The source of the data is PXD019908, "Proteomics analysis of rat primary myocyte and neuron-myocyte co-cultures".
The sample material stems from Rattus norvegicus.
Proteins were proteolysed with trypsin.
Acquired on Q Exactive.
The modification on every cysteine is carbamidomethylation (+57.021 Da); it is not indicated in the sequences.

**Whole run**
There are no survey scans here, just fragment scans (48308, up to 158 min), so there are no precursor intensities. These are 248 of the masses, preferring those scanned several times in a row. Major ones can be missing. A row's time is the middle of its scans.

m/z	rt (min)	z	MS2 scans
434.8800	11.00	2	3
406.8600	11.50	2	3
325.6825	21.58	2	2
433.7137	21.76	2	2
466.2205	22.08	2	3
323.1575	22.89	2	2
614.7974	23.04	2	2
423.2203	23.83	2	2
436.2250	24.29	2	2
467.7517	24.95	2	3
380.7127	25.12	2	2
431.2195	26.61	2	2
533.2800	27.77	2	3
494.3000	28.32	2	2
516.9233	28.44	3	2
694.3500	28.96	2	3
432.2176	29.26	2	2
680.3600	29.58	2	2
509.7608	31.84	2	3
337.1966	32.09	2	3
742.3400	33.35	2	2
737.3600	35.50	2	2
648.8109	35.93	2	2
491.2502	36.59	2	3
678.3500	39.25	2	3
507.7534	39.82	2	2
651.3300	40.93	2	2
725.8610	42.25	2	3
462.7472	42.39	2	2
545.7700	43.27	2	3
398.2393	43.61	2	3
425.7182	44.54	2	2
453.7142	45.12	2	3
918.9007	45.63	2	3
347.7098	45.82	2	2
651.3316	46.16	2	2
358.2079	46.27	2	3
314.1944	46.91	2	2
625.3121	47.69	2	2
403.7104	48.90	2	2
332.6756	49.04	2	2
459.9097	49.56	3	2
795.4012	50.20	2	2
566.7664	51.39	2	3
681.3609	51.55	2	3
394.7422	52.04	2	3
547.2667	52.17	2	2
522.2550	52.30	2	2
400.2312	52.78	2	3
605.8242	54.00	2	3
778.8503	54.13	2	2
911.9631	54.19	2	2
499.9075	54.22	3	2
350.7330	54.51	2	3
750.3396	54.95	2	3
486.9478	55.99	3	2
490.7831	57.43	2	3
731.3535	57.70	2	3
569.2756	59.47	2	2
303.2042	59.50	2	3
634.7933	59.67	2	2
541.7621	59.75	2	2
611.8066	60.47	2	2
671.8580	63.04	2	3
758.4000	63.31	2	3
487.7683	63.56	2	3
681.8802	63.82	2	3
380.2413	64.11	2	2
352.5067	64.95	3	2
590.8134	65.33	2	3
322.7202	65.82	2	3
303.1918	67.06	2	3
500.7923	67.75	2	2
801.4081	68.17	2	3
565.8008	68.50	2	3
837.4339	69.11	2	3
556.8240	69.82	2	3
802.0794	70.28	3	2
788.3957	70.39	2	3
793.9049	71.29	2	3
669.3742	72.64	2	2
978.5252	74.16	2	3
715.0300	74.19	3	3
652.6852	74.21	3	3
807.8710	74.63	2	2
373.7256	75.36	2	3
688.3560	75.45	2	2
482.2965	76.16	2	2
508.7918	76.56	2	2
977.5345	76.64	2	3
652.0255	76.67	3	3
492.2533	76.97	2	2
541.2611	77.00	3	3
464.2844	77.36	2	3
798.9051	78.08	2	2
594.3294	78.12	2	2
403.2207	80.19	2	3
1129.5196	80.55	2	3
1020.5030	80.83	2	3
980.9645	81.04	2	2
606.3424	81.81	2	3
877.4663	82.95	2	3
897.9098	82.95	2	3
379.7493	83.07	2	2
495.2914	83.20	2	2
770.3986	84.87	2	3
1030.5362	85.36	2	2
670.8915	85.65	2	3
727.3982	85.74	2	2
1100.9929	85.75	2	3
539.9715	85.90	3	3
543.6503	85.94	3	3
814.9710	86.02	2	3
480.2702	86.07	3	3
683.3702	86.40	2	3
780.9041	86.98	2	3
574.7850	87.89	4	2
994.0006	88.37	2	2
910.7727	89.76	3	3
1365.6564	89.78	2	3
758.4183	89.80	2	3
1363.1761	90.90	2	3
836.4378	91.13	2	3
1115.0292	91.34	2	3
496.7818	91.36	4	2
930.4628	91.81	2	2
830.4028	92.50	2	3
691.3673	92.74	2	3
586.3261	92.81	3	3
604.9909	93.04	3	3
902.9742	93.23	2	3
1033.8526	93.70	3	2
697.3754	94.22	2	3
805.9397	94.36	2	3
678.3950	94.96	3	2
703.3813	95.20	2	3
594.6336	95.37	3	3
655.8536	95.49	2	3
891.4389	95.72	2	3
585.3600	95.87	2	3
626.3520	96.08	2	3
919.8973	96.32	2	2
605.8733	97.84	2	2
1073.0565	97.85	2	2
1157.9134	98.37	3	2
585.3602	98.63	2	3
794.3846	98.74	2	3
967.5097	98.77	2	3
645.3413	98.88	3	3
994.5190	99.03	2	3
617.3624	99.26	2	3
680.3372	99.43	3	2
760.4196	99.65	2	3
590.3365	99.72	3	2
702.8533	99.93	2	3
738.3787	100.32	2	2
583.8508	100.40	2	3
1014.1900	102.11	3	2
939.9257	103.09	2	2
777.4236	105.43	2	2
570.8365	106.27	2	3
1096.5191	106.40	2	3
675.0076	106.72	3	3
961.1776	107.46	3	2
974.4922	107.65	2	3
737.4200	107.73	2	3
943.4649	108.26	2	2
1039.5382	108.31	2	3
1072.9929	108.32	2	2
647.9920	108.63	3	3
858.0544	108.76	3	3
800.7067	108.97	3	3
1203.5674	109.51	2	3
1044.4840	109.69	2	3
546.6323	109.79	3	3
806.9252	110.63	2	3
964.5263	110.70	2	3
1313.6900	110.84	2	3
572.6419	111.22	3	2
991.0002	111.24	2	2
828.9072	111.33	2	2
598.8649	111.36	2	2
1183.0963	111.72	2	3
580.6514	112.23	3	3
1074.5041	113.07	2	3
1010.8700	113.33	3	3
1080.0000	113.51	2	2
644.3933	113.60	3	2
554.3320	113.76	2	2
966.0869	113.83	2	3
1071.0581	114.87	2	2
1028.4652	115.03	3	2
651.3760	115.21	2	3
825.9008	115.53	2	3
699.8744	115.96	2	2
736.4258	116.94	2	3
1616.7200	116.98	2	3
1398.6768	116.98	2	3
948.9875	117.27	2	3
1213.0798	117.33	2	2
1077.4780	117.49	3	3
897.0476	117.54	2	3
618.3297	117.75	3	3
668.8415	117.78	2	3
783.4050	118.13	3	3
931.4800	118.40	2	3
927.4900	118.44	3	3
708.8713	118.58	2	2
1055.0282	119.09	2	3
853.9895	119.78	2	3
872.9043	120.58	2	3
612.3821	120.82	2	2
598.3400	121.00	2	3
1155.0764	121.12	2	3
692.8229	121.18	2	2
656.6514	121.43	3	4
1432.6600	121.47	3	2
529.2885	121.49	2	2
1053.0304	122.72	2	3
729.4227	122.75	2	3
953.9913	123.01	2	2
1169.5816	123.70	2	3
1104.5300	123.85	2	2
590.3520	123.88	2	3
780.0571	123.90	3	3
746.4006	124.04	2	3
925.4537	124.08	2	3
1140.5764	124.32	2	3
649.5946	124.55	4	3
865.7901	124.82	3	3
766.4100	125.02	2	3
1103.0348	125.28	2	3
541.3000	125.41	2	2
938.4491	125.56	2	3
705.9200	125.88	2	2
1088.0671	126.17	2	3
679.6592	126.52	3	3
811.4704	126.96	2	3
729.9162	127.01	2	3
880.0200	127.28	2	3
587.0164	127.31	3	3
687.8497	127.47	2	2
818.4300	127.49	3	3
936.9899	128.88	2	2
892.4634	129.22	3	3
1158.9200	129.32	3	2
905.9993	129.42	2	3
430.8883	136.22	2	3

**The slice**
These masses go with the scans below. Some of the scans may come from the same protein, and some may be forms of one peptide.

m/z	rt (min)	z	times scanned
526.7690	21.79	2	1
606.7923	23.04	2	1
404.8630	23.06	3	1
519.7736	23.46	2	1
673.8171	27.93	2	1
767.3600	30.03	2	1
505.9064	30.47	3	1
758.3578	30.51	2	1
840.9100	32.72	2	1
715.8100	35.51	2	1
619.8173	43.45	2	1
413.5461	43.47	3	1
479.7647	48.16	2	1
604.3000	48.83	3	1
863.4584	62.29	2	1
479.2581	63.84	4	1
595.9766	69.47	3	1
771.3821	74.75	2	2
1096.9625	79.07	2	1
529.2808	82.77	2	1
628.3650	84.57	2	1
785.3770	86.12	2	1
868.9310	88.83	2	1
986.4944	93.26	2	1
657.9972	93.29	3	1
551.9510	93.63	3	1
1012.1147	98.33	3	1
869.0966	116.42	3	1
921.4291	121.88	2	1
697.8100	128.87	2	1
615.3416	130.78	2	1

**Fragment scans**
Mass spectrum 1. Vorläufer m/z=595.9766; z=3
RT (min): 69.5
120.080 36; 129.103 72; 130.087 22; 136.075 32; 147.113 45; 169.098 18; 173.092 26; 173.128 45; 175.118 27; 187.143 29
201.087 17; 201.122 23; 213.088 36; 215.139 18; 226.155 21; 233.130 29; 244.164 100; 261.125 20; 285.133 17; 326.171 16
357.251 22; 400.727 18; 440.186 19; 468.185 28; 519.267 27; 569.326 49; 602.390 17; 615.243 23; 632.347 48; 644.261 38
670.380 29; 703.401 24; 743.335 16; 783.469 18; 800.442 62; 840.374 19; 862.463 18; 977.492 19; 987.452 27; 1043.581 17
ID: SDQHFKPYLTPDLPK - firm
Marked peaks:
120.080 36 <Imm-F>; 129.103 72 <y1-H2O>; 130.087 22 <y1-NH3>; 136.075 32 <Imm-Y>; 147.113 45 <y1>; 169.098 18 <?>; 173.092 26 <?>; 173.128 45 <?>; 175.118 27 <?>; 187.143 29 <?>
201.087 17 <?>; 201.122 23 <?>; 213.088 36 <?>; 215.139 18 <?>; 226.155 21 <y2-H2O>; 233.130 29 <?>; 244.164 100 <y2>; 261.125 20 <?>; 285.133 17 <?>; 326.171 16 <int. PDL>
357.251 22 <y3>; 400.727 18 <?>; 440.186 19 <?>; 468.185 28 <b4>; 519.267 27 <?>; 569.326 49 <y5>; 602.390 17 <?>; 615.243 23 <b5>; 632.347 48 <?>; 644.261 38 <?>
670.380 29 <y6>; 703.401 24 <?>; 743.335 16 <b6>; 783.469 18 <y7>; 800.442 62 <?>; 840.374 19 <?>; 862.463 18 <?>; 977.492 19 <?>; 987.452 27 <?>; 1043.581 17 <y9>

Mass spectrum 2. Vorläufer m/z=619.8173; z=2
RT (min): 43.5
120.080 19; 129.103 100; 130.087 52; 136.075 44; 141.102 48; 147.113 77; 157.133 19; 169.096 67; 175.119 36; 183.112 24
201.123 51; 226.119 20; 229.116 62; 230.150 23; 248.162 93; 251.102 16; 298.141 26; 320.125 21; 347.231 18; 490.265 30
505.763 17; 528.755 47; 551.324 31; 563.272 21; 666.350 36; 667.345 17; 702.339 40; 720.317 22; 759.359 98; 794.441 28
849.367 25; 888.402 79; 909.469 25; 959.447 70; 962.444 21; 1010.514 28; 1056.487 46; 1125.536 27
ID: IDTDKDGFVTK - firm
Marked peaks:
120.080 19 <Imm-F>; 129.103 100 <y1-H2O>; 130.087 52 <y1-NH3>; 136.075 44 <?>; 141.102 48 <?>; 147.113 77 <y1>; 157.133 19 <?>; 169.096 67 <?>; 175.119 36 <?>; 183.112 24 <?>
201.123 51 <a2>; 226.119 20 <?>; 229.116 62 <b2>; 230.150 23 <y2-H2O>; 248.162 93 <y2>; 251.102 16 <?>; 298.141 26 <?>; 320.125 21 <int. DGF>; 347.231 18 <y3>; 490.265 30 <?>
505.763 17 <y9(2+)>; 528.755 47 <?>; 551.324 31 <y5>; 563.272 21 <y10(2+)>; 666.350 36 <y6>; 667.345 17 <?>; 702.339 40 <?>; 720.317 22 <?>; 759.359 98 <?>; 794.441 28 <y7>
849.367 25 <?>; 888.402 79 <?>; 909.469 25 <y8>; 959.447 70 <?>; 962.444 21 <?>; 1010.514 28 <y9>; 1056.487 46 <?>; 1125.536 27 <y10>
Another precursor seems to contribute: IAPAEGPDVSER (2+), giving y1 175.12, y4 490.27, y6 702.34, y8 888.40, y9 959.45

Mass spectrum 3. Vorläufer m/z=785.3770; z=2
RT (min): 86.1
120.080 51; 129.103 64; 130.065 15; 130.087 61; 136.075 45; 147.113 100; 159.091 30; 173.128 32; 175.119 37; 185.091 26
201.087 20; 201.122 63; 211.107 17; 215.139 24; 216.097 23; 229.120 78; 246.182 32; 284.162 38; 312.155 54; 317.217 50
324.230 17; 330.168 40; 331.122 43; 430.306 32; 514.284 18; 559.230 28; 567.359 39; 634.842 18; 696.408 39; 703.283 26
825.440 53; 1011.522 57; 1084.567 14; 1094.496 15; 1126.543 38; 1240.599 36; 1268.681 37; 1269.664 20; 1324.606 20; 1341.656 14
ID: (+27.99)-SLTNDWEEHLAVK - good
Marked peaks:
120.080 51 <?>; 129.103 64 <y1-H2O>; 130.065 15 <?>; 130.087 61 <y1-NH3>; 136.075 45 <?>; 147.113 100 <y1>; 159.091 30 <Imm-W>; 173.128 32 <?>; 175.119 37 <?>; 185.091 26 <?>
201.087 20 <?>; 201.122 63 <a2>; 211.107 17 <b2-H2O>; 215.139 24 <int. LT>; 216.097 23 <int. TN>; 229.120 78 <b2>; 246.182 32 <y2>; 284.162 38 <?>; 312.155 54 <b3-H2O>; 317.217 50 <y3>
324.230 17 <?>; 330.168 40 <b3>; 331.122 43 <?>; 430.306 32 <y4>; 514.284 18 <?>; 559.230 28 <b5>; 567.359 39 <y5>; 634.842 18 <?>; 696.408 39 <y6>; 703.283 26 <?>
825.440 53 <y7>; 1011.522 57 <y8>; 1084.567 14 <?>; 1094.496 15 <?>; 1126.543 38 <y9>; 1240.599 36 <y10>; 1268.681 37 <?>; 1269.664 20 <?>; 1324.606 20 <b11>; 1341.656 14 <y11>

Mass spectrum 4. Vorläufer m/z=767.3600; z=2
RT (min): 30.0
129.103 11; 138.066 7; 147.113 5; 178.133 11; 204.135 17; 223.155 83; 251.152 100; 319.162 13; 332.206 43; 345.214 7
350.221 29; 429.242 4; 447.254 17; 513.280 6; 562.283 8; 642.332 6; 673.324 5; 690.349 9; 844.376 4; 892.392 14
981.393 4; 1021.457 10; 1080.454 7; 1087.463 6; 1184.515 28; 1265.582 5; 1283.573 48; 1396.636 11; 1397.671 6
ID: HLVYESDQDKDGK - firm
Marked peaks:
129.103 11 <y1-H2O>; 138.066 7 <?>; 147.113 5 <y1>; 178.133 11 <?>; 204.135 17 <y2>; 223.155 83 <a2>; 251.152 100 <b2>; 319.162 13 <y3>; 332.206 43 <b3-H2O>; 345.214 7 <?>
350.221 29 <b3>; 429.242 4 <y4-H2O>; 447.254 17 <y4>; 513.280 6 <b4>; 562.283 8 <y5>; 642.332 6 <b5>; 673.324 5 <y6-NH3>; 690.349 9 <y6>; 844.376 4 <b7>; 892.392 14 <y8>
981.393 4 <?>; 1021.457 10 <y9>; 1080.454 7 <?>; 1087.463 6 <b9>; 1184.515 28 <y10>; 1265.582 5 <y11-H2O>; 1283.573 48 <y11>; 1396.636 11 <y12>; 1397.671 6 <?>

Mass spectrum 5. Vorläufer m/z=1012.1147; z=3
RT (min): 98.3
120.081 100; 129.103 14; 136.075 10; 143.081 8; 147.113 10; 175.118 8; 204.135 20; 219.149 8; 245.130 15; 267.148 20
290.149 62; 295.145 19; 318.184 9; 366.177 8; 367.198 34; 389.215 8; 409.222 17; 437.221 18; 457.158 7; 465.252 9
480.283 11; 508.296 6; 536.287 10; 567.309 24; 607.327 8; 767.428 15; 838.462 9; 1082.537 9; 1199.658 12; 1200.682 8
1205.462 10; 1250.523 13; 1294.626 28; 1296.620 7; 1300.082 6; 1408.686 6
ID: AAFFVALDEDSHCYNPDDEASLSLYGK - firm
Marked peaks:
120.081 100 <Imm-F>; 129.103 14 <y1-H2O>; 136.075 10 <Imm-Y>; 143.081 8 <b2>; 147.113 10 <y1>; 175.118 8 <?>; 204.135 20 <y2>; 219.149 8 <?>; 245.130 15 <?>; 267.148 20 <int. FF-CO>
290.149 62 <b3>; 295.145 19 <int. FF>; 318.184 9 <int. FVA>; 366.177 8 <?>; 367.198 34 <y3>; 389.215 8 <?>; 409.222 17 <a4>; 437.221 18 <b4>; 457.158 7 <int. PDDE>; 465.252 9 <int. AFFV>
480.283 11 <y4>; 508.296 6 <a5>; 536.287 10 <b5>; 567.309 24 <y5>; 607.327 8 <b6>; 767.428 15 <y7>; 838.462 9 <y8>; 1082.537 9 <y10>; 1199.658 12 <?>; 1200.682 8 <?>
1205.462 10 <?>; 1250.523 13 <?>; 1294.626 28 <y12>; 1296.620 7 <?>; 1300.082 6 <?>; 1408.686 6 <y13>

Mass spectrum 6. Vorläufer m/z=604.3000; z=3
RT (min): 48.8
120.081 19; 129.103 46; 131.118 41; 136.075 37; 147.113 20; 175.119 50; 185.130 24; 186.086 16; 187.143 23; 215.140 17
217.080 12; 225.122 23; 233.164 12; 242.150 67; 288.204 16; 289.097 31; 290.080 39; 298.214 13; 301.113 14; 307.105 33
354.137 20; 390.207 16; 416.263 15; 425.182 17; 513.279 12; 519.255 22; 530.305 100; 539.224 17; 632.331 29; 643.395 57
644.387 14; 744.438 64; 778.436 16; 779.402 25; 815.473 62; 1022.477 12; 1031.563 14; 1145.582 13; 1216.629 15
ID: LQSEHANSEATINQLR - good
Marked peaks:
120.081 19 <?>; 129.103 46 <?>; 131.118 41 <?>; 136.075 37 <?>; 147.113 20 <?>; 175.119 50 <y1>; 185.130 24 <?>; 186.086 16 <int. AN>; 187.143 23 <int. TI-CO>; 215.140 17 <int. TI>
217.080 12 <int. SE>; 225.122 23 <b2-NH3>; 233.164 12 <?>; 242.150 67 <b2>; 288.204 16 <y2>; 289.097 31 <?>; 290.080 39 <?>; 298.214 13 <?>; 301.113 14 <?>; 307.105 33 <?>
354.137 20 <?>; 390.207 16 <?>; 416.263 15 <y3>; 425.182 17 <int. SEHA>; 513.279 12 <y4-NH3>; 519.255 22 <?>; 530.305 100 <y4>; 539.224 17 <?>; 632.331 29 <?>; 643.395 57 <y5>
644.387 14 <?>; 744.438 64 <y6>; 778.436 16 <?>; 779.402 25 <?>; 815.473 62 <y7>; 1022.477 12 <?>; 1031.563 14 <?>; 1145.582 13 <?>; 1216.629 15 <y11>

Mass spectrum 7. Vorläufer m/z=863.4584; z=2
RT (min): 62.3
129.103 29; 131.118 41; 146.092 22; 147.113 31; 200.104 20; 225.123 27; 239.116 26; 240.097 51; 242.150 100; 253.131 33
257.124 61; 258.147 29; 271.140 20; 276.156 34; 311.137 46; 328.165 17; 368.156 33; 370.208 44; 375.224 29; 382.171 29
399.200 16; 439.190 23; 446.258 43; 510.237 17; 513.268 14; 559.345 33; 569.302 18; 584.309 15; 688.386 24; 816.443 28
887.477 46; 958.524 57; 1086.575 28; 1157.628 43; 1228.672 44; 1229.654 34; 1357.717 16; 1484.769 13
ID: LQQQAAQAAQELAVEK - firm
Marked peaks:
129.103 29 <y1-H2O>; 131.118 41 <?>; 146.092 22 <?>; 147.113 31 <y1>; 200.104 20 <int. QA>; 225.123 27 <b2-NH3>; 239.116 26 <?>; 240.097 51 <?>; 242.150 100 <b2>; 253.131 33 <?>
257.124 61 <int. QQ>; 258.147 29 <y2-H2O>; 271.140 20 <int. QAA>; 276.156 34 <y2>; 311.137 46 <?>; 328.165 17 <?>; 368.156 33 <?>; 370.208 44 <b3>; 375.224 29 <y3>; 382.171 29 <?>
399.200 16 <int. QQAA>; 439.190 23 <?>; 446.258 43 <y4>; 510.237 17 <?>; 513.268 14 <?>; 559.345 33 <y5>; 569.302 18 <b5>; 584.309 15 <?>; 688.386 24 <y6>; 816.443 28 <y7>
887.477 46 <y8>; 958.524 57 <y9>; 1086.575 28 <y10>; 1157.628 43 <y11>; 1228.672 44 <y12>; 1229.654 34 <?>; 1357.717 16 <?>; 1484.769 13 <y14>

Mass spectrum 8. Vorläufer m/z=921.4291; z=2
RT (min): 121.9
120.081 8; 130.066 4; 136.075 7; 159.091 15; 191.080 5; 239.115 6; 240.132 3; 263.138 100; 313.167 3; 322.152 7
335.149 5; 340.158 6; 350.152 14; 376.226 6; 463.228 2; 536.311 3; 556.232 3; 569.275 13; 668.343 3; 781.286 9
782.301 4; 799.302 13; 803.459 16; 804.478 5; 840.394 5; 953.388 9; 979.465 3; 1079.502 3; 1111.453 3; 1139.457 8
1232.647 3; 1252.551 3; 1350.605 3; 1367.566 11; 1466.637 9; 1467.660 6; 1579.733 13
ID: THTPDSCPGWLDVLPF - firm
Marked peaks:
120.081 8 <Imm-F>; 130.066 4 <?>; 136.075 7 <?>; 159.091 15 <Imm-W>; 191.080 5 <?>; 239.115 6 <b2>; 240.132 3 <?>; 263.138 100 <y2>; 313.167 3 <?>; 322.152 7 <b3-H2O>
335.149 5 <?>; 340.158 6 <b3>; 350.152 14 <?>; 376.226 6 <y3>; 463.228 2 <?>; 536.311 3 <?>; 556.232 3 <?>; 569.275 13 <int. PGWLD>; 668.343 3 <int. PGWLDV>; 781.286 9 <b7-H2O>
782.301 4 <?>; 799.302 13 <b7>; 803.459 16 <?>; 804.478 5 <?>; 840.394 5 <?>; 953.388 9 <b9>; 979.465 3 <?>; 1079.502 3 <?>; 1111.453 3 <?>; 1139.457 8 <b10>
1232.647 3 <?>; 1252.551 3 <b11>; 1350.605 3 <?>; 1367.566 11 <b12>; 1466.637 9 <b13>; 1467.660 6 <?>; 1579.733 13 <b14>

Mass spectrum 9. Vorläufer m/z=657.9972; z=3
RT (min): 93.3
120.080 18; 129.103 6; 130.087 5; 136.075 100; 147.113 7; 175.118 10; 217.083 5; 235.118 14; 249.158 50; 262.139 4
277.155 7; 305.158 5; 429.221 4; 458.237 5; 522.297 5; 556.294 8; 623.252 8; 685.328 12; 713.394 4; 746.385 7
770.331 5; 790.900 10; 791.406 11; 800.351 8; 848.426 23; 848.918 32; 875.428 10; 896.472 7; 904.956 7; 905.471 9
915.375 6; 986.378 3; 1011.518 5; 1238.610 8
ID: YLDSVRPLLDDEAYFR - firm
Marked peaks:
120.080 18 <Imm-F>; 129.103 6 <?>; 130.087 5 <?>; 136.075 100 <Imm-Y>; 147.113 7 <?>; 175.118 10 <y1>; 217.083 5 <?>; 235.118 14 <?>; 249.158 50 <a2>; 262.139 4 <?>
277.155 7 <b2>; 305.158 5 <y2-NH3>; 429.221 4 <?>; 458.237 5 <int. DSVR>; 522.297 5 <?>; 556.294 8 <y4>; 623.252 8 <?>; 685.328 12 <y5>; 713.394 4 <?>; 746.385 7 <?>
770.331 5 <?>; 790.900 10 <y13(2+)>; 791.406 11 <y13(2+) iso1>; 800.351 8 <y6>; 848.426 23 <y14(2+)>; 848.918 32 <?>; 875.428 10 <?>; 896.472 7 <?>; 904.956 7 <y15(2+)>; 905.471 9 <?>
915.375 6 <y7>; 986.378 3 <?>; 1011.518 5 <?>; 1238.610 8 <y10>

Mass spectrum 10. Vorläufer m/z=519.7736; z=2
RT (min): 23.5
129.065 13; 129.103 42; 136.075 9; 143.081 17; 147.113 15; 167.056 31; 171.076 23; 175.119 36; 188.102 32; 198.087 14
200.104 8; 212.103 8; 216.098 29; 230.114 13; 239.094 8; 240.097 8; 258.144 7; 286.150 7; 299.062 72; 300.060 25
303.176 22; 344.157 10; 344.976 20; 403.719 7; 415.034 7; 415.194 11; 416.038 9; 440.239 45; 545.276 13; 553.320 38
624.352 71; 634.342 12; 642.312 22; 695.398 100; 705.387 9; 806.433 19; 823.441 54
ID: NTQAALHQR - firm
Marked peaks:
129.065 13 <?>; 129.103 42 <?>; 136.075 9 <?>; 143.081 17 <int. AA>; 147.113 15 <?>; 167.056 31 <?>; 171.076 23 <?>; 175.119 36 <y1>; 188.102 32 <a2>; 198.087 14 <b2-H2O>
200.104 8 <int. QA>; 212.103 8 <int. TQ-H2O>; 216.098 29 <b2>; 230.114 13 <int. TQ>; 239.094 8 <?>; 240.097 8 <?>; 258.144 7 <?>; 286.150 7 <y2-NH3>; 299.062 72 <?>; 300.060 25 <?>
303.176 22 <y2>; 344.157 10 <b3>; 344.976 20 <?>; 403.719 7 <y7-NH3(2+)>; 415.034 7 <?>; 415.194 11 <b4>; 416.038 9 <?>; 440.239 45 <y3>; 545.276 13 <?>; 553.320 38 <y4>
624.352 71 <y5>; 634.342 12 <?>; 642.312 22 <?>; 695.398 100 <y6>; 705.387 9 <?>; 806.433 19 <y7-NH3>; 823.441 54 <y7>

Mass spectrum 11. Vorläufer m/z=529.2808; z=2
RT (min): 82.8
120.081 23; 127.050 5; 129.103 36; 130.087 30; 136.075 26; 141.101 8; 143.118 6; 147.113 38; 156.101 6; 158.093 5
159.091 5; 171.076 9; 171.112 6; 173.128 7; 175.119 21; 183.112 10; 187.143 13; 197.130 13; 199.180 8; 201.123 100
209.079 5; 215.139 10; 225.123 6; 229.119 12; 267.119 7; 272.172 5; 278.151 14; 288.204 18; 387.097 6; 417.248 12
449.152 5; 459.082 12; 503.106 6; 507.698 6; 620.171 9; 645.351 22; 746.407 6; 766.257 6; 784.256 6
ID: (-17.03)-QLSTDLELR - firm
Marked peaks:
120.081 23 <?>; 127.050 5 <?>; 129.103 36 <?>; 130.087 30 <?>; 136.075 26 <?>; 141.101 8 <?>; 143.118 6 <?>; 147.113 38 <?>; 156.101 6 <?>; 158.093 5 <y1-NH3>
159.091 5 <?>; 171.076 9 <?>; 171.112 6 <?>; 173.128 7 <?>; 175.119 21 <y1>; 183.112 10 <?>; 187.143 13 <?>; 197.130 13 <a2>; 199.180 8 <?>; 201.123 100 <?>
209.079 5 <?>; 215.139 10 <?>; 225.123 6 <b2>; 229.119 12 <?>; 267.119 7 <?>; 272.172 5 <?>; 278.151 14 <?>; 288.204 18 <y2>; 387.097 6 <?>; 417.248 12 <y3>
449.152 5 <?>; 459.082 12 <?>; 503.106 6 <?>; 507.698 6 <?>; 620.171 9 <?>; 645.351 22 <y5>; 746.407 6 <y6>; 766.257 6 <?>; 784.256 6 <?>

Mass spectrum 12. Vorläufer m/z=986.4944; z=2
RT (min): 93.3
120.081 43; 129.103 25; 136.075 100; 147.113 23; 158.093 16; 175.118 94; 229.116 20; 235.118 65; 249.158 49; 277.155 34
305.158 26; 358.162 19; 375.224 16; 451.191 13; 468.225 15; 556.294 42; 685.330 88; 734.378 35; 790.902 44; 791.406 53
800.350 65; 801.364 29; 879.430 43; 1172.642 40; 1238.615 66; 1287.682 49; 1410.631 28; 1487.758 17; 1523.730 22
Same neutral mass as scan 9, at another charge and at about the same time. Recurring here: scan 9's b2, y1, y4, y5, y6, y10 and y13(2+).
ID: YLDSVRPLLDDEAYFR - firm
Marked peaks:
120.081 43 <Imm-F>; 129.103 25 <?>; 136.075 100 <Imm-Y>; 147.113 23 <?>; 158.093 16 <y1-NH3>; 175.118 94 <y1>; 229.116 20 <int. LD>; 235.118 65 <?>; 249.158 49 <a2>; 277.155 34 <b2>
305.158 26 <y2-NH3>; 358.162 19 <?>; 375.224 16 <?>; 451.191 13 <?>; 468.225 15 <y3-NH3>; 556.294 42 <y4>; 685.330 88 <y5>; 734.378 35 <b6>; 790.902 44 <y13(2+)>; 791.406 53 <y13(2+) iso1>
800.350 65 <y6>; 801.364 29 <?>; 879.430 43 <?>; 1172.642 40 <b10>; 1238.615 66 <y10>; 1287.682 49 <b11>; 1410.631 28 <?>; 1487.758 17 <b13>; 1523.730 22 <?>
Another precursor seems to contribute: TDPHLCDFLESHFLDK (2+), giving y1 147.11, y3 375.22, b4 451.19, y11 1410.63, y12 1523.73

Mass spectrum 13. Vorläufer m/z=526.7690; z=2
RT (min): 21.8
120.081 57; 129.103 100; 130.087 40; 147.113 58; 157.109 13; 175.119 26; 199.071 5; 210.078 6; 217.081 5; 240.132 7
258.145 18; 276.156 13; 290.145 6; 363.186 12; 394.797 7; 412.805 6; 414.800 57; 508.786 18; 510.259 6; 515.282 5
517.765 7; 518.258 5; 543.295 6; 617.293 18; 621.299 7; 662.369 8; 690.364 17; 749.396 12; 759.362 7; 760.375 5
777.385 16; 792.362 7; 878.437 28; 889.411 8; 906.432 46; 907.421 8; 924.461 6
ID: RKEEFSEK - good
Marked peaks:
120.081 57 <Imm-F>; 129.103 100 <y1-H2O>; 130.087 40 <y1-NH3>; 147.113 58 <y1>; 157.109 13 <?>; 175.119 26 <?>; 199.071 5 <int. SE-H2O>; 210.078 6 <?>; 217.081 5 <int. SE>; 240.132 7 <?>
258.145 18 <y2-H2O>; 276.156 13 <y2>; 290.145 6 <?>; 363.186 12 <y3>; 394.797 7 <?>; 412.805 6 <?>; 414.800 57 <?>; 508.786 18 <?>; 510.259 6 <y4>; 515.282 5 <?>
517.765 7 <precursor-H2O(2+)>; 518.258 5 <precursor-NH3(2+)>; 543.295 6 <b4>; 617.293 18 <?>; 621.299 7 <y5-H2O>; 662.369 8 <?>; 690.364 17 <b5>; 749.396 12 <a6>; 759.362 7 <?>; 760.375 5 <b6-NH3>
777.385 16 <b6>; 792.362 7 <?>; 878.437 28 <y7-H2O>; 889.411 8 <b7-NH3>; 906.432 46 <b7>; 907.421 8 <?>; 924.461 6 <?>

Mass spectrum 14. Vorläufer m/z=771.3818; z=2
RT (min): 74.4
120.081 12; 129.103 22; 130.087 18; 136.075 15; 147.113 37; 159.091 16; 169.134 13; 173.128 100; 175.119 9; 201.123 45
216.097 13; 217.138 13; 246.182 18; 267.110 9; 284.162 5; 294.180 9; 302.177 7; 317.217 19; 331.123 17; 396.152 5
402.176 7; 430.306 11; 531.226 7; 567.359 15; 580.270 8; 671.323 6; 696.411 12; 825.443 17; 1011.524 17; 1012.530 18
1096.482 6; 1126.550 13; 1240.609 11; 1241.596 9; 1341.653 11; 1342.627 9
Against scan 3, this peptide measures about 27.99 Da lighter. Shared peaks include scan 3's y4, y5, y6, y7, y8, y9, y10 and y11. Moved by the same mass: that scan's b2 to 201.12.
ID: SLTNDWEEHLAVK - firm
Marked peaks:
120.081 12 <?>; 129.103 22 <y1-H2O>; 130.087 18 <y1-NH3>; 136.075 15 <?>; 147.113 37 <y1>; 159.091 16 <Imm-W>; 169.134 13 <?>; 173.128 100 <a2>; 175.119 9 <?>; 201.123 45 <b2>
216.097 13 <int. TN>; 217.138 13 <?>; 246.182 18 <y2>; 267.110 9 <int. EH>; 284.162 5 <b3-H2O>; 294.180 9 <?>; 302.177 7 <?>; 317.217 19 <y3>; 331.123 17 <int. TND>; 396.152 5 <int. EEH>
402.176 7 <?>; 430.306 11 <y4>; 531.226 7 <?>; 567.359 15 <y5>; 580.270 8 <?>; 671.323 6 <y11(2+)>; 696.411 12 <y6>; 825.443 17 <y7>; 1011.524 17 <y8>; 1012.530 18 <y8 iso1>
1096.482 6 <?>; 1126.550 13 <y9>; 1240.609 11 <y10>; 1241.596 9 <?>; 1341.653 11 <y11>; 1342.627 9 <?>

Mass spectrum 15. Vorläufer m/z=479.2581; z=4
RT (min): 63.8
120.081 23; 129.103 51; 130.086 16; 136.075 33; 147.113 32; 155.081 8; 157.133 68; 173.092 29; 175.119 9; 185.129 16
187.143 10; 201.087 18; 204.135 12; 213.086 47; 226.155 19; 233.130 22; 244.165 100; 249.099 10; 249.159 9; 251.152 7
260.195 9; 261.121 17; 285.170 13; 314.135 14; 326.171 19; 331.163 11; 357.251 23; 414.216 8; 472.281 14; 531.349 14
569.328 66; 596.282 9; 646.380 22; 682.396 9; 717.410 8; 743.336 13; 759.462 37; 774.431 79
Compared with scan 1, the neutral mass is about 128.10 Da heavier. The peaks in common include scan 1's y1, y2, y3 and y5. Shifted by that mass: scan 1's b4 to 596.28 (b5 here).
ID: KSDQHFKPYLTPDLPK - firm
Marked peaks:
120.081 23 <Imm-F>; 129.103 51 <y1-H2O>; 130.086 16 <y1-NH3>; 136.075 33 <Imm-Y>; 147.113 32 <y1>; 155.081 8 <?>; 157.133 68 <?>; 173.092 29 <?>; 175.119 9 <?>; 185.129 16 <?>
187.143 10 <?>; 201.087 18 <?>; 204.135 12 <?>; 213.086 47 <?>; 226.155 19 <y2-H2O>; 233.130 22 <?>; 244.165 100 <y2>; 249.099 10 <?>; 249.159 9 <?>; 251.152 7 <?>
260.195 9 <?>; 261.121 17 <?>; 285.170 13 <y5(2+)>; 314.135 14 <b3-NH3>; 326.171 19 <int. PDL>; 331.163 11 <b3>; 357.251 23 <y3>; 414.216 8 <?>; 472.281 14 <y4>; 531.349 14 <?>
569.328 66 <y5>; 596.282 9 <b5>; 646.380 22 <?>; 682.396 9 <?>; 717.410 8 <?>; 743.336 13 <?>; 759.462 37 <?>; 774.431 79 <?>

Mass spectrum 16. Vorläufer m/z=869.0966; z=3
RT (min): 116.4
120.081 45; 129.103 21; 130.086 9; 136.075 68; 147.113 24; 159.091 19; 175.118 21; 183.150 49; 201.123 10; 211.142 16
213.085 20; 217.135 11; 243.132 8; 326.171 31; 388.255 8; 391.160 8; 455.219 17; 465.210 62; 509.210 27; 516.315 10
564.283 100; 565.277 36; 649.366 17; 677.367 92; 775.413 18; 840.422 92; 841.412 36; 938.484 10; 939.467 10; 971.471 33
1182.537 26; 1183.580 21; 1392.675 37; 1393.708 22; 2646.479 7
ID: (+27.99)-HGLEVIYMIEPIDEYCVQQLK - good
Marked peaks:
120.081 45 <?>; 129.103 21 <y1-H2O>; 130.086 9 <y1-NH3>; 136.075 68 <Imm-Y>; 147.113 24 <y1>; 159.091 19 <?>; 175.118 21 <?>; 183.150 49 <int. PI-CO>; 201.123 10 <?>; 211.142 16 <int. PI>
213.085 20 <?>; 217.135 11 <?>; 243.132 8 <int. LE>; 326.171 31 <int. PID>; 388.255 8 <y3>; 391.160 8 <?>; 455.219 17 <?>; 465.210 62 <b4>; 509.210 27 <?>; 516.315 10 <y4>
564.283 100 <b5>; 565.277 36 <?>; 649.366 17 <a6>; 677.367 92 <b6>; 775.413 18 <y6>; 840.422 92 <b7>; 841.412 36 <?>; 938.484 10 <y7>; 939.467 10 <?>; 971.471 33 <b8>
1182.537 26 <y9>; 1183.580 21 <y19-NH3(2+)>; 1392.675 37 <y11>; 1393.708 22 <?>; 2646.479 7 <?>

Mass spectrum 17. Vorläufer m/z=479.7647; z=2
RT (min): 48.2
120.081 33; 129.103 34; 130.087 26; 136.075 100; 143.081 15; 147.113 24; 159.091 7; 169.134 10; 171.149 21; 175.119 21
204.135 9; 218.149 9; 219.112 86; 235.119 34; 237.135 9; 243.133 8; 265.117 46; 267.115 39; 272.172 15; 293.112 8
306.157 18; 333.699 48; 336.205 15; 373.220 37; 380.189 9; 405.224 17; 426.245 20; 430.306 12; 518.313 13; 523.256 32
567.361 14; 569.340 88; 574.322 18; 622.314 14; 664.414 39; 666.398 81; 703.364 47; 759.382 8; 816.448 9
ID: AALEQDLAK - good
Marked peaks:
120.081 33 <?>; 129.103 34 <y1-H2O>; 130.087 26 <y1-NH3>; 136.075 100 <?>; 143.081 15 <b2>; 147.113 24 <y1>; 159.091 7 <?>; 169.134 10 <?>; 171.149 21 <?>; 175.119 21 <?>
204.135 9 <?>; 218.149 9 <y2>; 219.112 86 <?>; 235.119 34 <?>; 237.135 9 <?>; 243.133 8 <?>; 265.117 46 <?>; 267.115 39 <?>; 272.172 15 <?>; 293.112 8 <?>
306.157 18 <?>; 333.699 48 <?>; 336.205 15 <?>; 373.220 37 <?>; 380.189 9 <?>; 405.224 17 <?>; 426.245 20 <?>; 430.306 12 <?>; 518.313 13 <?>; 523.256 32 <?>
567.361 14 <?>; 569.340 88 <?>; 574.322 18 <y5>; 622.314 14 <?>; 664.414 39 <?>; 666.398 81 <?>; 703.364 47 <y6>; 759.382 8 <?>; 816.448 9 <y7>

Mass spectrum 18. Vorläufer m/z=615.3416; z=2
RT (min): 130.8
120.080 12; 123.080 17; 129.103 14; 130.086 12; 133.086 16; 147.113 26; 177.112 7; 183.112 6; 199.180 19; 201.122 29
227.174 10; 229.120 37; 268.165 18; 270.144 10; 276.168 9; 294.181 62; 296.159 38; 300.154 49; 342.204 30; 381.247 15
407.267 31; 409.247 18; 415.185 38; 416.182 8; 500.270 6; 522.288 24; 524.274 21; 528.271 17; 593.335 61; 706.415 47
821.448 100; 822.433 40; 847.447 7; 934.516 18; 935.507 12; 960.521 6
ID: (-17.03)-QALLDIADLFK - firm
Marked peaks:
120.080 12 <Imm-F>; 123.080 17 <?>; 129.103 14 <y1-H2O>; 130.086 12 <y1-NH3>; 133.086 16 <?>; 147.113 26 <y1>; 177.112 7 <?>; 183.112 6 <?>; 199.180 19 <int. LL-CO>; 201.122 29 <int. LD-CO>
227.174 10 <int. LL>; 229.120 37 <int. LD>; 268.165 18 <a3>; 270.144 10 <?>; 276.168 9 <?>; 294.181 62 <y2>; 296.159 38 <b3>; 300.154 49 <int. DIA>; 342.204 30 <int. LLD>; 381.247 15 <?>
407.267 31 <y3>; 409.247 18 <b4>; 415.185 38 <int. DIAD>; 416.182 8 <?>; 500.270 6 <?>; 522.288 24 <y4>; 524.274 21 <b5>; 528.271 17 <?>; 593.335 61 <y5>; 706.415 47 <y6>
821.448 100 <y7>; 822.433 40 <?>; 847.447 7 <?>; 934.516 18 <y8>; 935.507 12 <?>; 960.521 6 <?>

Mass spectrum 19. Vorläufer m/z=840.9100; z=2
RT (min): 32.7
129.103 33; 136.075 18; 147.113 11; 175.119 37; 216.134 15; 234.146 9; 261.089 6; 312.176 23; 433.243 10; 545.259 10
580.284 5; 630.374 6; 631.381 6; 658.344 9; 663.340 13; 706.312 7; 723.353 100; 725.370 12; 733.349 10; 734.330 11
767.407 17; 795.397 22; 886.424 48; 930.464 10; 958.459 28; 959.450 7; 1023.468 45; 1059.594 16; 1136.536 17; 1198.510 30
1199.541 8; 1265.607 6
ID: SKAEELHYPQGEHR - firm
Marked peaks:
129.103 33 <?>; 136.075 18 <Imm-Y>; 147.113 11 <?>; 175.119 37 <y1>; 216.134 15 <b2>; 234.146 9 <?>; 261.089 6 <?>; 312.176 23 <y2>; 433.243 10 <?>; 545.259 10 <b5>
580.284 5 <?>; 630.374 6 <?>; 631.381 6 <?>; 658.344 9 <b6>; 663.340 13 <?>; 706.312 7 <?>; 723.353 100 <y6>; 725.370 12 <?>; 733.349 10 <y12(2+)>; 734.330 11 <?>
767.407 17 <a7>; 795.397 22 <b7>; 886.424 48 <y7>; 930.464 10 <a8>; 958.459 28 <b8>; 959.450 7 <?>; 1023.468 45 <y8>; 1059.594 16 <?>; 1136.536 17 <?>; 1198.510 30 <?>
1199.541 8 <?>; 1265.607 6 <y10>

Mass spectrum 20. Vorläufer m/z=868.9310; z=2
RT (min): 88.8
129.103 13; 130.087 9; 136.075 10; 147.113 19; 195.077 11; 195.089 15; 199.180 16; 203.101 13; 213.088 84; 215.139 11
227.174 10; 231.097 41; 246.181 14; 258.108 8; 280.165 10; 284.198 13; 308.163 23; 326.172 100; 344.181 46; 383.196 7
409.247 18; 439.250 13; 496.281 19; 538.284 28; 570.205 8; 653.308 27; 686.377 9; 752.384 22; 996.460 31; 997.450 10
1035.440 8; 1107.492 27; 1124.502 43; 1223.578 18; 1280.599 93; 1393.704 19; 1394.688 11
ID: ETLLGVQEDVDEYVK - firm
Marked peaks:
129.103 13 <y1-H2O>; 130.087 9 <y1-NH3>; 136.075 10 <Imm-Y>; 147.113 19 <y1>; 195.077 11 <?>; 195.089 15 <?>; 199.180 16 <int. LL-CO>; 203.101 13 <a2>; 213.088 84 <b2-H2O>; 215.139 11 <int. TL>
227.174 10 <int. LL>; 231.097 41 <b2>; 246.181 14 <y2>; 258.108 8 <int. QE>; 280.165 10 <?>; 284.198 13 <int. LLG>; 308.163 23 <?>; 326.172 100 <b3-H2O>; 344.181 46 <b3>; 383.196 7 <?>
409.247 18 <y3>; 439.250 13 <b4-H2O>; 496.281 19 <b5-H2O>; 538.284 28 <y4>; 570.205 8 <?>; 653.308 27 <y5>; 686.377 9 <?>; 752.384 22 <y6>; 996.460 31 <y8>; 997.450 10 <?>
1035.440 8 <?>; 1107.492 27 <y9-NH3>; 1124.502 43 <y9>; 1223.578 18 <y10>; 1280.599 93 <y11>; 1393.704 19 <y12>; 1394.688 11 <?>

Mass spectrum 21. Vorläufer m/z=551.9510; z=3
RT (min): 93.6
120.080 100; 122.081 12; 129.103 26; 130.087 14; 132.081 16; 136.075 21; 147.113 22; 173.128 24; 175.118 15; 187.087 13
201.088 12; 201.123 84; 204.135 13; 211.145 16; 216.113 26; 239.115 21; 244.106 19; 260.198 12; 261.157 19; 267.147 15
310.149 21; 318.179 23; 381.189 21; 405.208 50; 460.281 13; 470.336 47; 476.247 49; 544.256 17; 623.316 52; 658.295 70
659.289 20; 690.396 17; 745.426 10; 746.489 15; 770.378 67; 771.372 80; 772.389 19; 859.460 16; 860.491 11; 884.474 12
ID: THAAYNLLFFASGGGK - firm
Marked peaks:
120.080 100 <Imm-F>; 122.081 12 <?>; 129.103 26 <y1-H2O>; 130.087 14 <y1-NH3>; 132.081 16 <?>; 136.075 21 <Imm-Y>; 147.113 22 <y1>; 173.128 24 <?>; 175.118 15 <?>; 187.087 13 <?>
201.088 12 <?>; 201.123 84 <?>; 204.135 13 <y2>; 211.145 16 <?>; 216.113 26 <?>; 239.115 21 <b2>; 244.106 19 <?>; 260.198 12 <?>; 261.157 19 <y3>; 267.147 15 <?>
310.149 21 <b3>; 318.179 23 <y4>; 381.189 21 <b4>; 405.208 50 <y5>; 460.281 13 <?>; 470.336 47 <?>; 476.247 49 <y6>; 544.256 17 <b5>; 623.316 52 <y7>; 658.295 70 <b6>
659.289 20 <?>; 690.396 17 <?>; 745.426 10 <?>; 746.489 15 <?>; 770.378 67 <y8>; 771.372 80 <b7>; 772.389 19 <?>; 859.460 16 <?>; 860.491 11 <?>; 884.474 12 <b8>

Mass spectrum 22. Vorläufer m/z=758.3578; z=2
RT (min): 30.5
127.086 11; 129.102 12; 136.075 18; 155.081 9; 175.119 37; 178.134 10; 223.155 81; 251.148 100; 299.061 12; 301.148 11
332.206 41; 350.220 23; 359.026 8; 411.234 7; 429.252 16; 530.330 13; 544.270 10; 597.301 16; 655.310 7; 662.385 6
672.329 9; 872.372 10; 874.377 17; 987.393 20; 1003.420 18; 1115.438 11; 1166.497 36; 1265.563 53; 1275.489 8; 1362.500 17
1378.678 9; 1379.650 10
Compared with scan 4, this peptide measures about 18.00 Da lighter. Recurring here: that scan's b2 and b3. Moved by the same mass: scan 4's y4 to 429.25, y5 to 544.27, y6 to 672.33, y8 to 874.38, y10 to 1166.50.
ID: HLVYESDQDKD(-18.01)GK - good
Marked peaks:
127.086 11 <?>; 129.102 12 <y1-H2O>; 136.075 18 <Imm-Y>; 155.081 9 <?>; 175.119 37 <?>; 178.134 10 <?>; 223.155 81 <a2>; 251.148 100 <b2>; 299.061 12 <?>; 301.148 11 <y3>
332.206 41 <b3-H2O>; 350.220 23 <b3>; 359.026 8 <?>; 411.234 7 <y4-H2O>; 429.252 16 <y4>; 530.330 13 <?>; 544.270 10 <y5>; 597.301 16 <?>; 655.310 7 <y6-NH3>; 662.385 6 <?>
672.329 9 <y6>; 872.372 10 <?>; 874.377 17 <y8>; 987.393 20 <?>; 1003.420 18 <y9>; 1115.438 11 <?>; 1166.497 36 <y10>; 1265.563 53 <y11>; 1275.489 8 <?>; 1362.500 17 <?>
1378.678 9 <?>; 1379.650 10 <?>

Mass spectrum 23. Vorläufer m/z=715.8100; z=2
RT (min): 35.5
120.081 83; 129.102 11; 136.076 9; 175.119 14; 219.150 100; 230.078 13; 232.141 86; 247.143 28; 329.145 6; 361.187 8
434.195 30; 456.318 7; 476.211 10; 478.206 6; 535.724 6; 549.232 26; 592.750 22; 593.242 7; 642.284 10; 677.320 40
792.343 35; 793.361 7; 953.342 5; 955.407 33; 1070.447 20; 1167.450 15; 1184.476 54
ID: FVNDYDKDSDGR - firm
Marked peaks:
120.081 83 <Imm-F>; 129.102 11 <?>; 136.076 9 <Imm-Y>; 175.119 14 <y1>; 219.150 100 <a2>; 230.078 13 <int. ND>; 232.141 86 <y2>; 247.143 28 <b2>; 329.145 6 <int. VND>; 361.187 8 <b3>
434.195 30 <y4>; 456.318 7 <?>; 476.211 10 <b4>; 478.206 6 <y8(2+)>; 535.724 6 <y9(2+)>; 549.232 26 <y5>; 592.750 22 <y10(2+)>; 593.242 7 <?>; 642.284 10 <y11(2+)>; 677.320 40 <y6>
792.343 35 <y7>; 793.361 7 <?>; 953.342 5 <?>; 955.407 33 <y8>; 1070.447 20 <y9>; 1167.450 15 <y10-NH3>; 1184.476 54 <y10>

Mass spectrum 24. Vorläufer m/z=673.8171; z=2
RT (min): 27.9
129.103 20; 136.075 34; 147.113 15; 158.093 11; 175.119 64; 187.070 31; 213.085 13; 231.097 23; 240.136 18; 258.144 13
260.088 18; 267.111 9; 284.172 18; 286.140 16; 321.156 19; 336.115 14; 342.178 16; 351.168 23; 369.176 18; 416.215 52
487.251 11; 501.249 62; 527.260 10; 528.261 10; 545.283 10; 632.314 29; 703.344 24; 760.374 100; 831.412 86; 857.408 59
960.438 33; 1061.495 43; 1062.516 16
ID: EGVTEAGASQGGQR - firm
Marked peaks:
129.103 20 <?>; 136.075 34 <?>; 147.113 15 <?>; 158.093 11 <y1-NH3>; 175.119 64 <y1>; 187.070 31 <b2>; 213.085 13 <int. TE-H2O>; 231.097 23 <int. TE>; 240.136 18 <?>; 258.144 13 <a3>
260.088 18 <?>; 267.111 9 <?>; 284.172 18 <?>; 286.140 16 <b3>; 321.156 19 <?>; 336.115 14 <?>; 342.178 16 <?>; 351.168 23 <?>; 369.176 18 <b4-H2O>; 416.215 52 <y9(2+)>
487.251 11 <?>; 501.249 62 <?>; 527.260 10 <?>; 528.261 10 <y5-NH3>; 545.283 10 <y5>; 632.314 29 <y6>; 703.344 24 <y7>; 760.374 100 <y8>; 831.412 86 <y9>; 857.408 59 <?>
960.438 33 <y10>; 1061.495 43 <y11>; 1062.516 16 <?>

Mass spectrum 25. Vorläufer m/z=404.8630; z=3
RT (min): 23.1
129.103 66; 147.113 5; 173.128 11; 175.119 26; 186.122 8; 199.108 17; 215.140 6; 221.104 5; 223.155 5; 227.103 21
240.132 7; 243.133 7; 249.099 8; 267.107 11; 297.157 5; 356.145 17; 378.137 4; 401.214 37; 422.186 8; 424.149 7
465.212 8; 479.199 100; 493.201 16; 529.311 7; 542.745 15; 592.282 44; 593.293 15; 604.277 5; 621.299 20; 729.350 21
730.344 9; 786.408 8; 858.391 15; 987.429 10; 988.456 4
ID: KPEEHIGSCR - firm
Marked peaks:
129.103 66 <?>; 147.113 5 <?>; 173.128 11 <?>; 175.119 26 <y1>; 186.122 8 <?>; 199.108 17 <int. PE-CO>; 215.140 6 <?>; 221.104 5 <?>; 223.155 5 <?>; 227.103 21 <int. PE>
240.132 7 <?>; 243.133 7 <?>; 249.099 8 <int. EH-H2O>; 267.107 11 <int. EH>; 297.157 5 <?>; 356.145 17 <int. PEE>; 378.137 4 <?>; 401.214 37 <?>; 422.186 8 <y3>; 424.149 7 <?>
465.212 8 <?>; 479.199 100 <y4>; 493.201 16 <int. PEEH>; 529.311 7 <?>; 542.745 15 <y9(2+)>; 592.282 44 <y5>; 593.293 15 <?>; 604.277 5 <b5-NH3>; 621.299 20 <b5>; 729.350 21 <y6>
730.344 9 <?>; 786.408 8 <?>; 858.391 15 <y7>; 987.429 10 <y8>; 988.456 4 <?>

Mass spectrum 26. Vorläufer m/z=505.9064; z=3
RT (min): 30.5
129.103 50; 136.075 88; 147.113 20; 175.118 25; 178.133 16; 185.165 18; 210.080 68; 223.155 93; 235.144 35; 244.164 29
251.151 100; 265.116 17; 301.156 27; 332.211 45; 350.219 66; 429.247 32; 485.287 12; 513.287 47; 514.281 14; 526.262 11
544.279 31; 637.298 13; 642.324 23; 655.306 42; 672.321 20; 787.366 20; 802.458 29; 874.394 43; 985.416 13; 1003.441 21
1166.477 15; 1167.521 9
The same neutral mass as scan 22, in a different charge state and at about the same time. Recurring here: that scan's b3, y3, y4, y5, y6, y8, y9 and y10.
ID: HLVYESDQDKD(-18.01)GK - good
Marked peaks:
129.103 50 <y1-H2O>; 136.075 88 <Imm-Y>; 147.113 20 <y1>; 175.118 25 <?>; 178.133 16 <?>; 185.165 18 <?>; 210.080 68 <?>; 223.155 93 <a2>; 235.144 35 <?>; 244.164 29 <?>
251.151 100 <b2>; 265.116 17 <?>; 301.156 27 <y3>; 332.211 45 <b3-H2O>; 350.219 66 <b3>; 429.247 32 <y4>; 485.287 12 <a4>; 513.287 47 <b4>; 514.281 14 <?>; 526.262 11 <y5-H2O>
544.279 31 <y5>; 637.298 13 <?>; 642.324 23 <b5>; 655.306 42 <y6-NH3>; 672.321 20 <y6>; 787.366 20 <y7>; 802.458 29 <?>; 874.394 43 <y8>; 985.416 13 <y9-H2O>; 1003.441 21 <y9>
1166.477 15 <y10>; 1167.521 9 <?>

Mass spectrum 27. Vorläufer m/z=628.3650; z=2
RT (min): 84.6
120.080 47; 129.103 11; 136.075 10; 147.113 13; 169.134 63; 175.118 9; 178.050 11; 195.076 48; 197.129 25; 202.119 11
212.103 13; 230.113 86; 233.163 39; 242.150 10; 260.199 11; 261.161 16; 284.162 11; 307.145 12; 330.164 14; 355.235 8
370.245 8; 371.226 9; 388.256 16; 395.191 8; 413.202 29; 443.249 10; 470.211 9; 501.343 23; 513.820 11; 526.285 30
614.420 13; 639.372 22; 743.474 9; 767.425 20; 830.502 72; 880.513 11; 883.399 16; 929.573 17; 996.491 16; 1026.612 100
ID: TQPVSEILQLK - firm
Marked peaks:
120.080 47 <?>; 129.103 11 <y1-H2O>; 136.075 10 <?>; 147.113 13 <y1>; 169.134 63 <int. PV-CO>; 175.118 9 <?>; 178.050 11 <?>; 195.076 48 <?>; 197.129 25 <int. PV>; 202.119 11 <a2>
212.103 13 <b2-H2O>; 230.113 86 <b2>; 233.163 39 <?>; 242.150 10 <int. LQ>; 260.199 11 <y2>; 261.161 16 <?>; 284.162 11 <int. PVS>; 307.145 12 <?>; 330.164 14 <?>; 355.235 8 <int. ILQ>
370.245 8 <y3-H2O>; 371.226 9 <y3-NH3>; 388.256 16 <y3>; 395.191 8 <?>; 413.202 29 <int. PVSE>; 443.249 10 <int. SEIL>; 470.211 9 <?>; 501.343 23 <y4>; 513.820 11 <y9(2+)>; 526.285 30 <?>
614.420 13 <y5>; 639.372 22 <int. PVSEIL>; 743.474 9 <y6>; 767.425 20 <?>; 830.502 72 <y7>; 880.513 11 <?>; 883.399 16 <?>; 929.573 17 <y8>; 996.491 16 <?>; 1026.612 100 <y9>

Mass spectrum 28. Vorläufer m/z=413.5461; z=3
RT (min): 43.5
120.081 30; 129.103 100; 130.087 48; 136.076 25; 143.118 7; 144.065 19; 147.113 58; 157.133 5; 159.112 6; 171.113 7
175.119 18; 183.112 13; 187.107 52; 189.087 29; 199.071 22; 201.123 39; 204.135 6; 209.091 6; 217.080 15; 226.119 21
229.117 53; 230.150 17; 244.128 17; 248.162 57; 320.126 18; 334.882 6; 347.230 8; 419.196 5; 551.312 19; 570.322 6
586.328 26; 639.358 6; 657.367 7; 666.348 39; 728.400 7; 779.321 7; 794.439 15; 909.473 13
Same neutral mass as scan 2, at another charge and at about the same time. Shared peaks include scan 2's b2, y1, y2, y3, y5, y6, y7 and y8.
ID: IDTDKDGFVTK - firm
Marked peaks:
120.081 30 <Imm-F>; 129.103 100 <y1-H2O>; 130.087 48 <y1-NH3>; 136.076 25 <?>; 143.118 7 <?>; 144.065 19 <?>; 147.113 58 <y1>; 157.133 5 <?>; 159.112 6 <?>; 171.113 7 <?>
175.119 18 <?>; 183.112 13 <?>; 187.107 52 <?>; 189.087 29 <int. DT-CO>; 199.071 22 <int. DT-H2O>; 201.123 39 <a2>; 204.135 6 <?>; 209.091 6 <?>; 217.080 15 <int. DT>; 226.119 21 <?>
229.117 53 <b2>; 230.150 17 <y2-H2O>; 244.128 17 <int. DK>; 248.162 57 <y2>; 320.126 18 <int. DGF>; 334.882 6 <?>; 347.230 8 <y3>; 419.196 5 <int. DGFV>; 551.312 19 <y5>; 570.322 6 <?>
586.328 26 <?>; 639.358 6 <?>; 657.367 7 <?>; 666.348 39 <y6>; 728.400 7 <?>; 779.321 7 <?>; 794.439 15 <y7>; 909.473 13 <y8>

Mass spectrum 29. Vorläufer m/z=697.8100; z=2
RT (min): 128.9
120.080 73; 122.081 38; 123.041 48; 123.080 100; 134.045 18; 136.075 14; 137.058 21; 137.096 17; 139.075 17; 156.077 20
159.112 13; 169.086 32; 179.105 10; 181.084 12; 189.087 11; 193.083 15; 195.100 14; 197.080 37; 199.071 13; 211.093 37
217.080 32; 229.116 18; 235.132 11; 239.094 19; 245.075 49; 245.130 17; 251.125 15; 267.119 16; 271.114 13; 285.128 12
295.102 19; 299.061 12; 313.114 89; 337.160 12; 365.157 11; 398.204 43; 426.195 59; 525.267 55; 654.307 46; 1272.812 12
ID: (-17.03)-QSNLVEMIFSED - firm
Marked peaks:
120.080 73 <Imm-F>; 122.081 38 <?>; 123.041 48 <?>; 123.080 100 <?>; 134.045 18 <y1>; 136.075 14 <?>; 137.058 21 <?>; 137.096 17 <?>; 139.075 17 <?>; 156.077 20 <?>
159.112 13 <?>; 169.086 32 <?>; 179.105 10 <?>; 181.084 12 <?>; 189.087 11 <?>; 193.083 15 <?>; 195.100 14 <?>; 197.080 37 <?>; 199.071 13 <b2>; 211.093 37 <?>
217.080 32 <?>; 229.116 18 <?>; 235.132 11 <?>; 239.094 19 <?>; 245.075 49 <y2-H2O>; 245.130 17 <?>; 251.125 15 <?>; 267.119 16 <?>; 271.114 13 <?>; 285.128 12 <?>
295.102 19 <b3-H2O>; 299.061 12 <?>; 313.114 89 <b3>; 337.160 12 <?>; 365.157 11 <?>; 398.204 43 <a4>; 426.195 59 <b4>; 525.267 55 <b5>; 654.307 46 <b6>; 1272.812 12 <?>

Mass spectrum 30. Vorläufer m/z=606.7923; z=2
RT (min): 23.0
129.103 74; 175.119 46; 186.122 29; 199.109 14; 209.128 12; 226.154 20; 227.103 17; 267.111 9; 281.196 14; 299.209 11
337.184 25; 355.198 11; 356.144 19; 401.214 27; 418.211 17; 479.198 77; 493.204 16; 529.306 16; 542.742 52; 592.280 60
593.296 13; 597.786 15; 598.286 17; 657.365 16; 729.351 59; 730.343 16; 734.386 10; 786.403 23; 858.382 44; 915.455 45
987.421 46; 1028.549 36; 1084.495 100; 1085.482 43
Same neutral mass as scan 25, in a different charge state and at about the same time. Recurring here: that scan's y1, y4, y5, y6, y7, y8 and y9(2+).
ID: KPEEHIGSCR - firm
Marked peaks:
129.103 74 <?>; 175.119 46 <y1>; 186.122 29 <?>; 199.109 14 <int. PE-CO>; 209.128 12 <b2-NH3>; 226.154 20 <b2>; 227.103 17 <int. PE>; 267.111 9 <?>; 281.196 14 <?>; 299.209 11 <?>
337.184 25 <b3-H2O>; 355.198 11 <b3>; 356.144 19 <int. PEE>; 401.214 27 <?>; 418.211 17 <?>; 479.198 77 <y4>; 493.204 16 <int. PEEH>; 529.306 16 <?>; 542.742 52 <y9(2+)>; 592.280 60 <y5>
593.296 13 <?>; 597.786 15 <precursor-H2O(2+)>; 598.286 17 <precursor-NH3(2+)>; 657.365 16 <?>; 729.351 59 <y6>; 730.343 16 <?>; 734.386 10 <b6>; 786.403 23 <?>; 858.382 44 <y7>; 915.455 45 <?>
987.421 46 <y8>; 1028.549 36 <?>; 1084.495 100 <y9>; 1085.482 43 <?>
Another precursor seems to contribute: GKLEEQKPER (2+), giving b2 186.12, b3 299.21, y3 401.21, y4 529.31, y5 657.37, y6 786.40, y7 915.46

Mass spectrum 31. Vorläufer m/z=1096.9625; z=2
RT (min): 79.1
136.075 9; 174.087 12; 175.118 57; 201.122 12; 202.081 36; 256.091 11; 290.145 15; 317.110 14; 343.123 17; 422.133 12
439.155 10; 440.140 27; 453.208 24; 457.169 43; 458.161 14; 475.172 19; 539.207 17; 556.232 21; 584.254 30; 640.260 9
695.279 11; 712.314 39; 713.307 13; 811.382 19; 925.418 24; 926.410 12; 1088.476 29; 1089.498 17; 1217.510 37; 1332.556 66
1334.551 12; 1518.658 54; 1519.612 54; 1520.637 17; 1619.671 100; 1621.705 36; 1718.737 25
ID: NSDGTVTWDEYNVQMYDR - firm
Marked peaks:
136.075 9 <Imm-Y>; 174.087 12 <a2>; 175.118 57 <y1>; 201.122 12 <int. TV>; 202.081 36 <b2>; 256.091 11 <?>; 290.145 15 <y2>; 317.110 14 <b3>; 343.123 17 <?>; 422.133 12 <?>
439.155 10 <?>; 440.140 27 <?>; 453.208 24 <y3>; 457.169 43 <b5-H2O>; 458.161 14 <?>; 475.172 19 <b5>; 539.207 17 <?>; 556.232 21 <b6-H2O>; 584.254 30 <y4>; 640.260 9 <?>
695.279 11 <y5-NH3>; 712.314 39 <y5>; 713.307 13 <?>; 811.382 19 <y6>; 925.418 24 <y7>; 926.410 12 <?>; 1088.476 29 <y8>; 1089.498 17 <?>; 1217.510 37 <y9>; 1332.556 66 <y10>
1334.551 12 <?>; 1518.658 54 <y11>; 1519.612 54 <?>; 1520.637 17 <?>; 1619.671 100 <y12>; 1621.705 36 <?>; 1718.737 25 <y13>

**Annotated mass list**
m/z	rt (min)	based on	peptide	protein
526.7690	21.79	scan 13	RKEEFSEK	Eea1
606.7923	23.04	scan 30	KPEEHIGSCR	Enpp3
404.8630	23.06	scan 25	KPEEHIGSCR	Enpp3
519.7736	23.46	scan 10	NTQAALHQR	Eea1
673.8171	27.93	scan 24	EGVTEAGASQGGQR	Arfip1
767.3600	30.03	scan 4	HLVYESDQDKDGK	Calu
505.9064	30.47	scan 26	HLVYESDQDKD(-18.01)GK	Calu
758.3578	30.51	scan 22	HLVYESDQDKD(-18.01)GK	Calu
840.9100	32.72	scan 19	SKAEELHYPQGEHR	Rcn2
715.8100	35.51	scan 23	FVNDYDKDSDGR	Rcn2
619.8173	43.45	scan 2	IDTDKDGFVTK	Calu
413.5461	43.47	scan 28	IDTDKDGFVTK	Calu
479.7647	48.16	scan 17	AALEQDLAK	Eea1
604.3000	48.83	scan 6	LQSEHANSEATINQLR	Eea1
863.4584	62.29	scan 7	LQQQAAQAAQELAVEK	Eea1
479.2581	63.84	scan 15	KSDQHFKPYLTPDLPK	Enpp3
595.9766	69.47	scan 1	SDQHFKPYLTPDLPK	Enpp3
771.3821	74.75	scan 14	SLTNDWEEHLAVK	Hsp90aa1
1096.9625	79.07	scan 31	NSDGTVTWDEYNVQMYDR	Rcn2
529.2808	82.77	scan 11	(-17.03)-QLSTDLELR	Eea1
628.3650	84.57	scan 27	TQPVSEILQLK	Enpp3
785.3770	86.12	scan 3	(+27.99)-SLTNDWEEHLAVK	Hsp90aa1
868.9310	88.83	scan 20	ETLLGVQEDVDEYVK	Rcn2
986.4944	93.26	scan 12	YLDSVRPLLDDEAYFR	Cpt1b
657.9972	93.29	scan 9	YLDSVRPLLDDEAYFR	Cpt1b
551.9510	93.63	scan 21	THAAYNLLFFASGGGK	Ncln
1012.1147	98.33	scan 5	AAFFVALDEDSHCYNPDDEASLSLYGK	Cpt1b
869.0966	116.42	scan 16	(+27.99)-HGLEVIYMIEPIDEYCVQQLK	Hsp90aa1
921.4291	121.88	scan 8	THTPDSCPGWLDVLPF	Enpp3
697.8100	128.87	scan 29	(-17.03)-QSNLVEMIFSED	Txndc17
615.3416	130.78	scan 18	(-17.03)-QALLDIADLFK	Cpt1b

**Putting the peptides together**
- Scans 1, 8, 15, 25, 27 and 30: 5 peptides of Ectonucleotide pyrophosphatase/phosphodiesterase family member 3 (Enpp3, P97675). These scans cover residues 47-56, 431-446, 791-806 and 855-865 of its 875 residues.
- Scans 2, 4, 22, 26 and 28: 2 peptides of Calumenin (Calu, A6IEC6). These scans cover residues 80-90 and 272-284 of its 315 residues.
- Scans 3, 14 and 16: 2 peptides of Heat shock protein HSP 90-alpha (Hsp90aa1, P82995). These scans cover residues 316-328 and 515-535 of its 733 residues.
- Scans 5, 9, 12 and 18: 3 peptides of Carnitine O-palmitoyltransferase 1, muscle isoform (Cpt1b, Q63704). These scans cover residues 188-203, 415-441 and 756-766 of its 772 residues.
- Scans 6, 7, 10, 11, 13 and 17: 6 peptides of Early endosome antigen 1 (Eea1, A0A8I6AIN6). These scans cover residues 405-420, 481-489, 905-913, 1143-1158, 1232-1240 and 1354-1361 of its 1558 residues.
- Scans 19, 20, 23 and 31: 4 peptides of Reticulocalbin-2 (Rcn2, Q62703). These scans cover residues 26-39, 45-59, 115-132 and 238-249 of its 320 residues.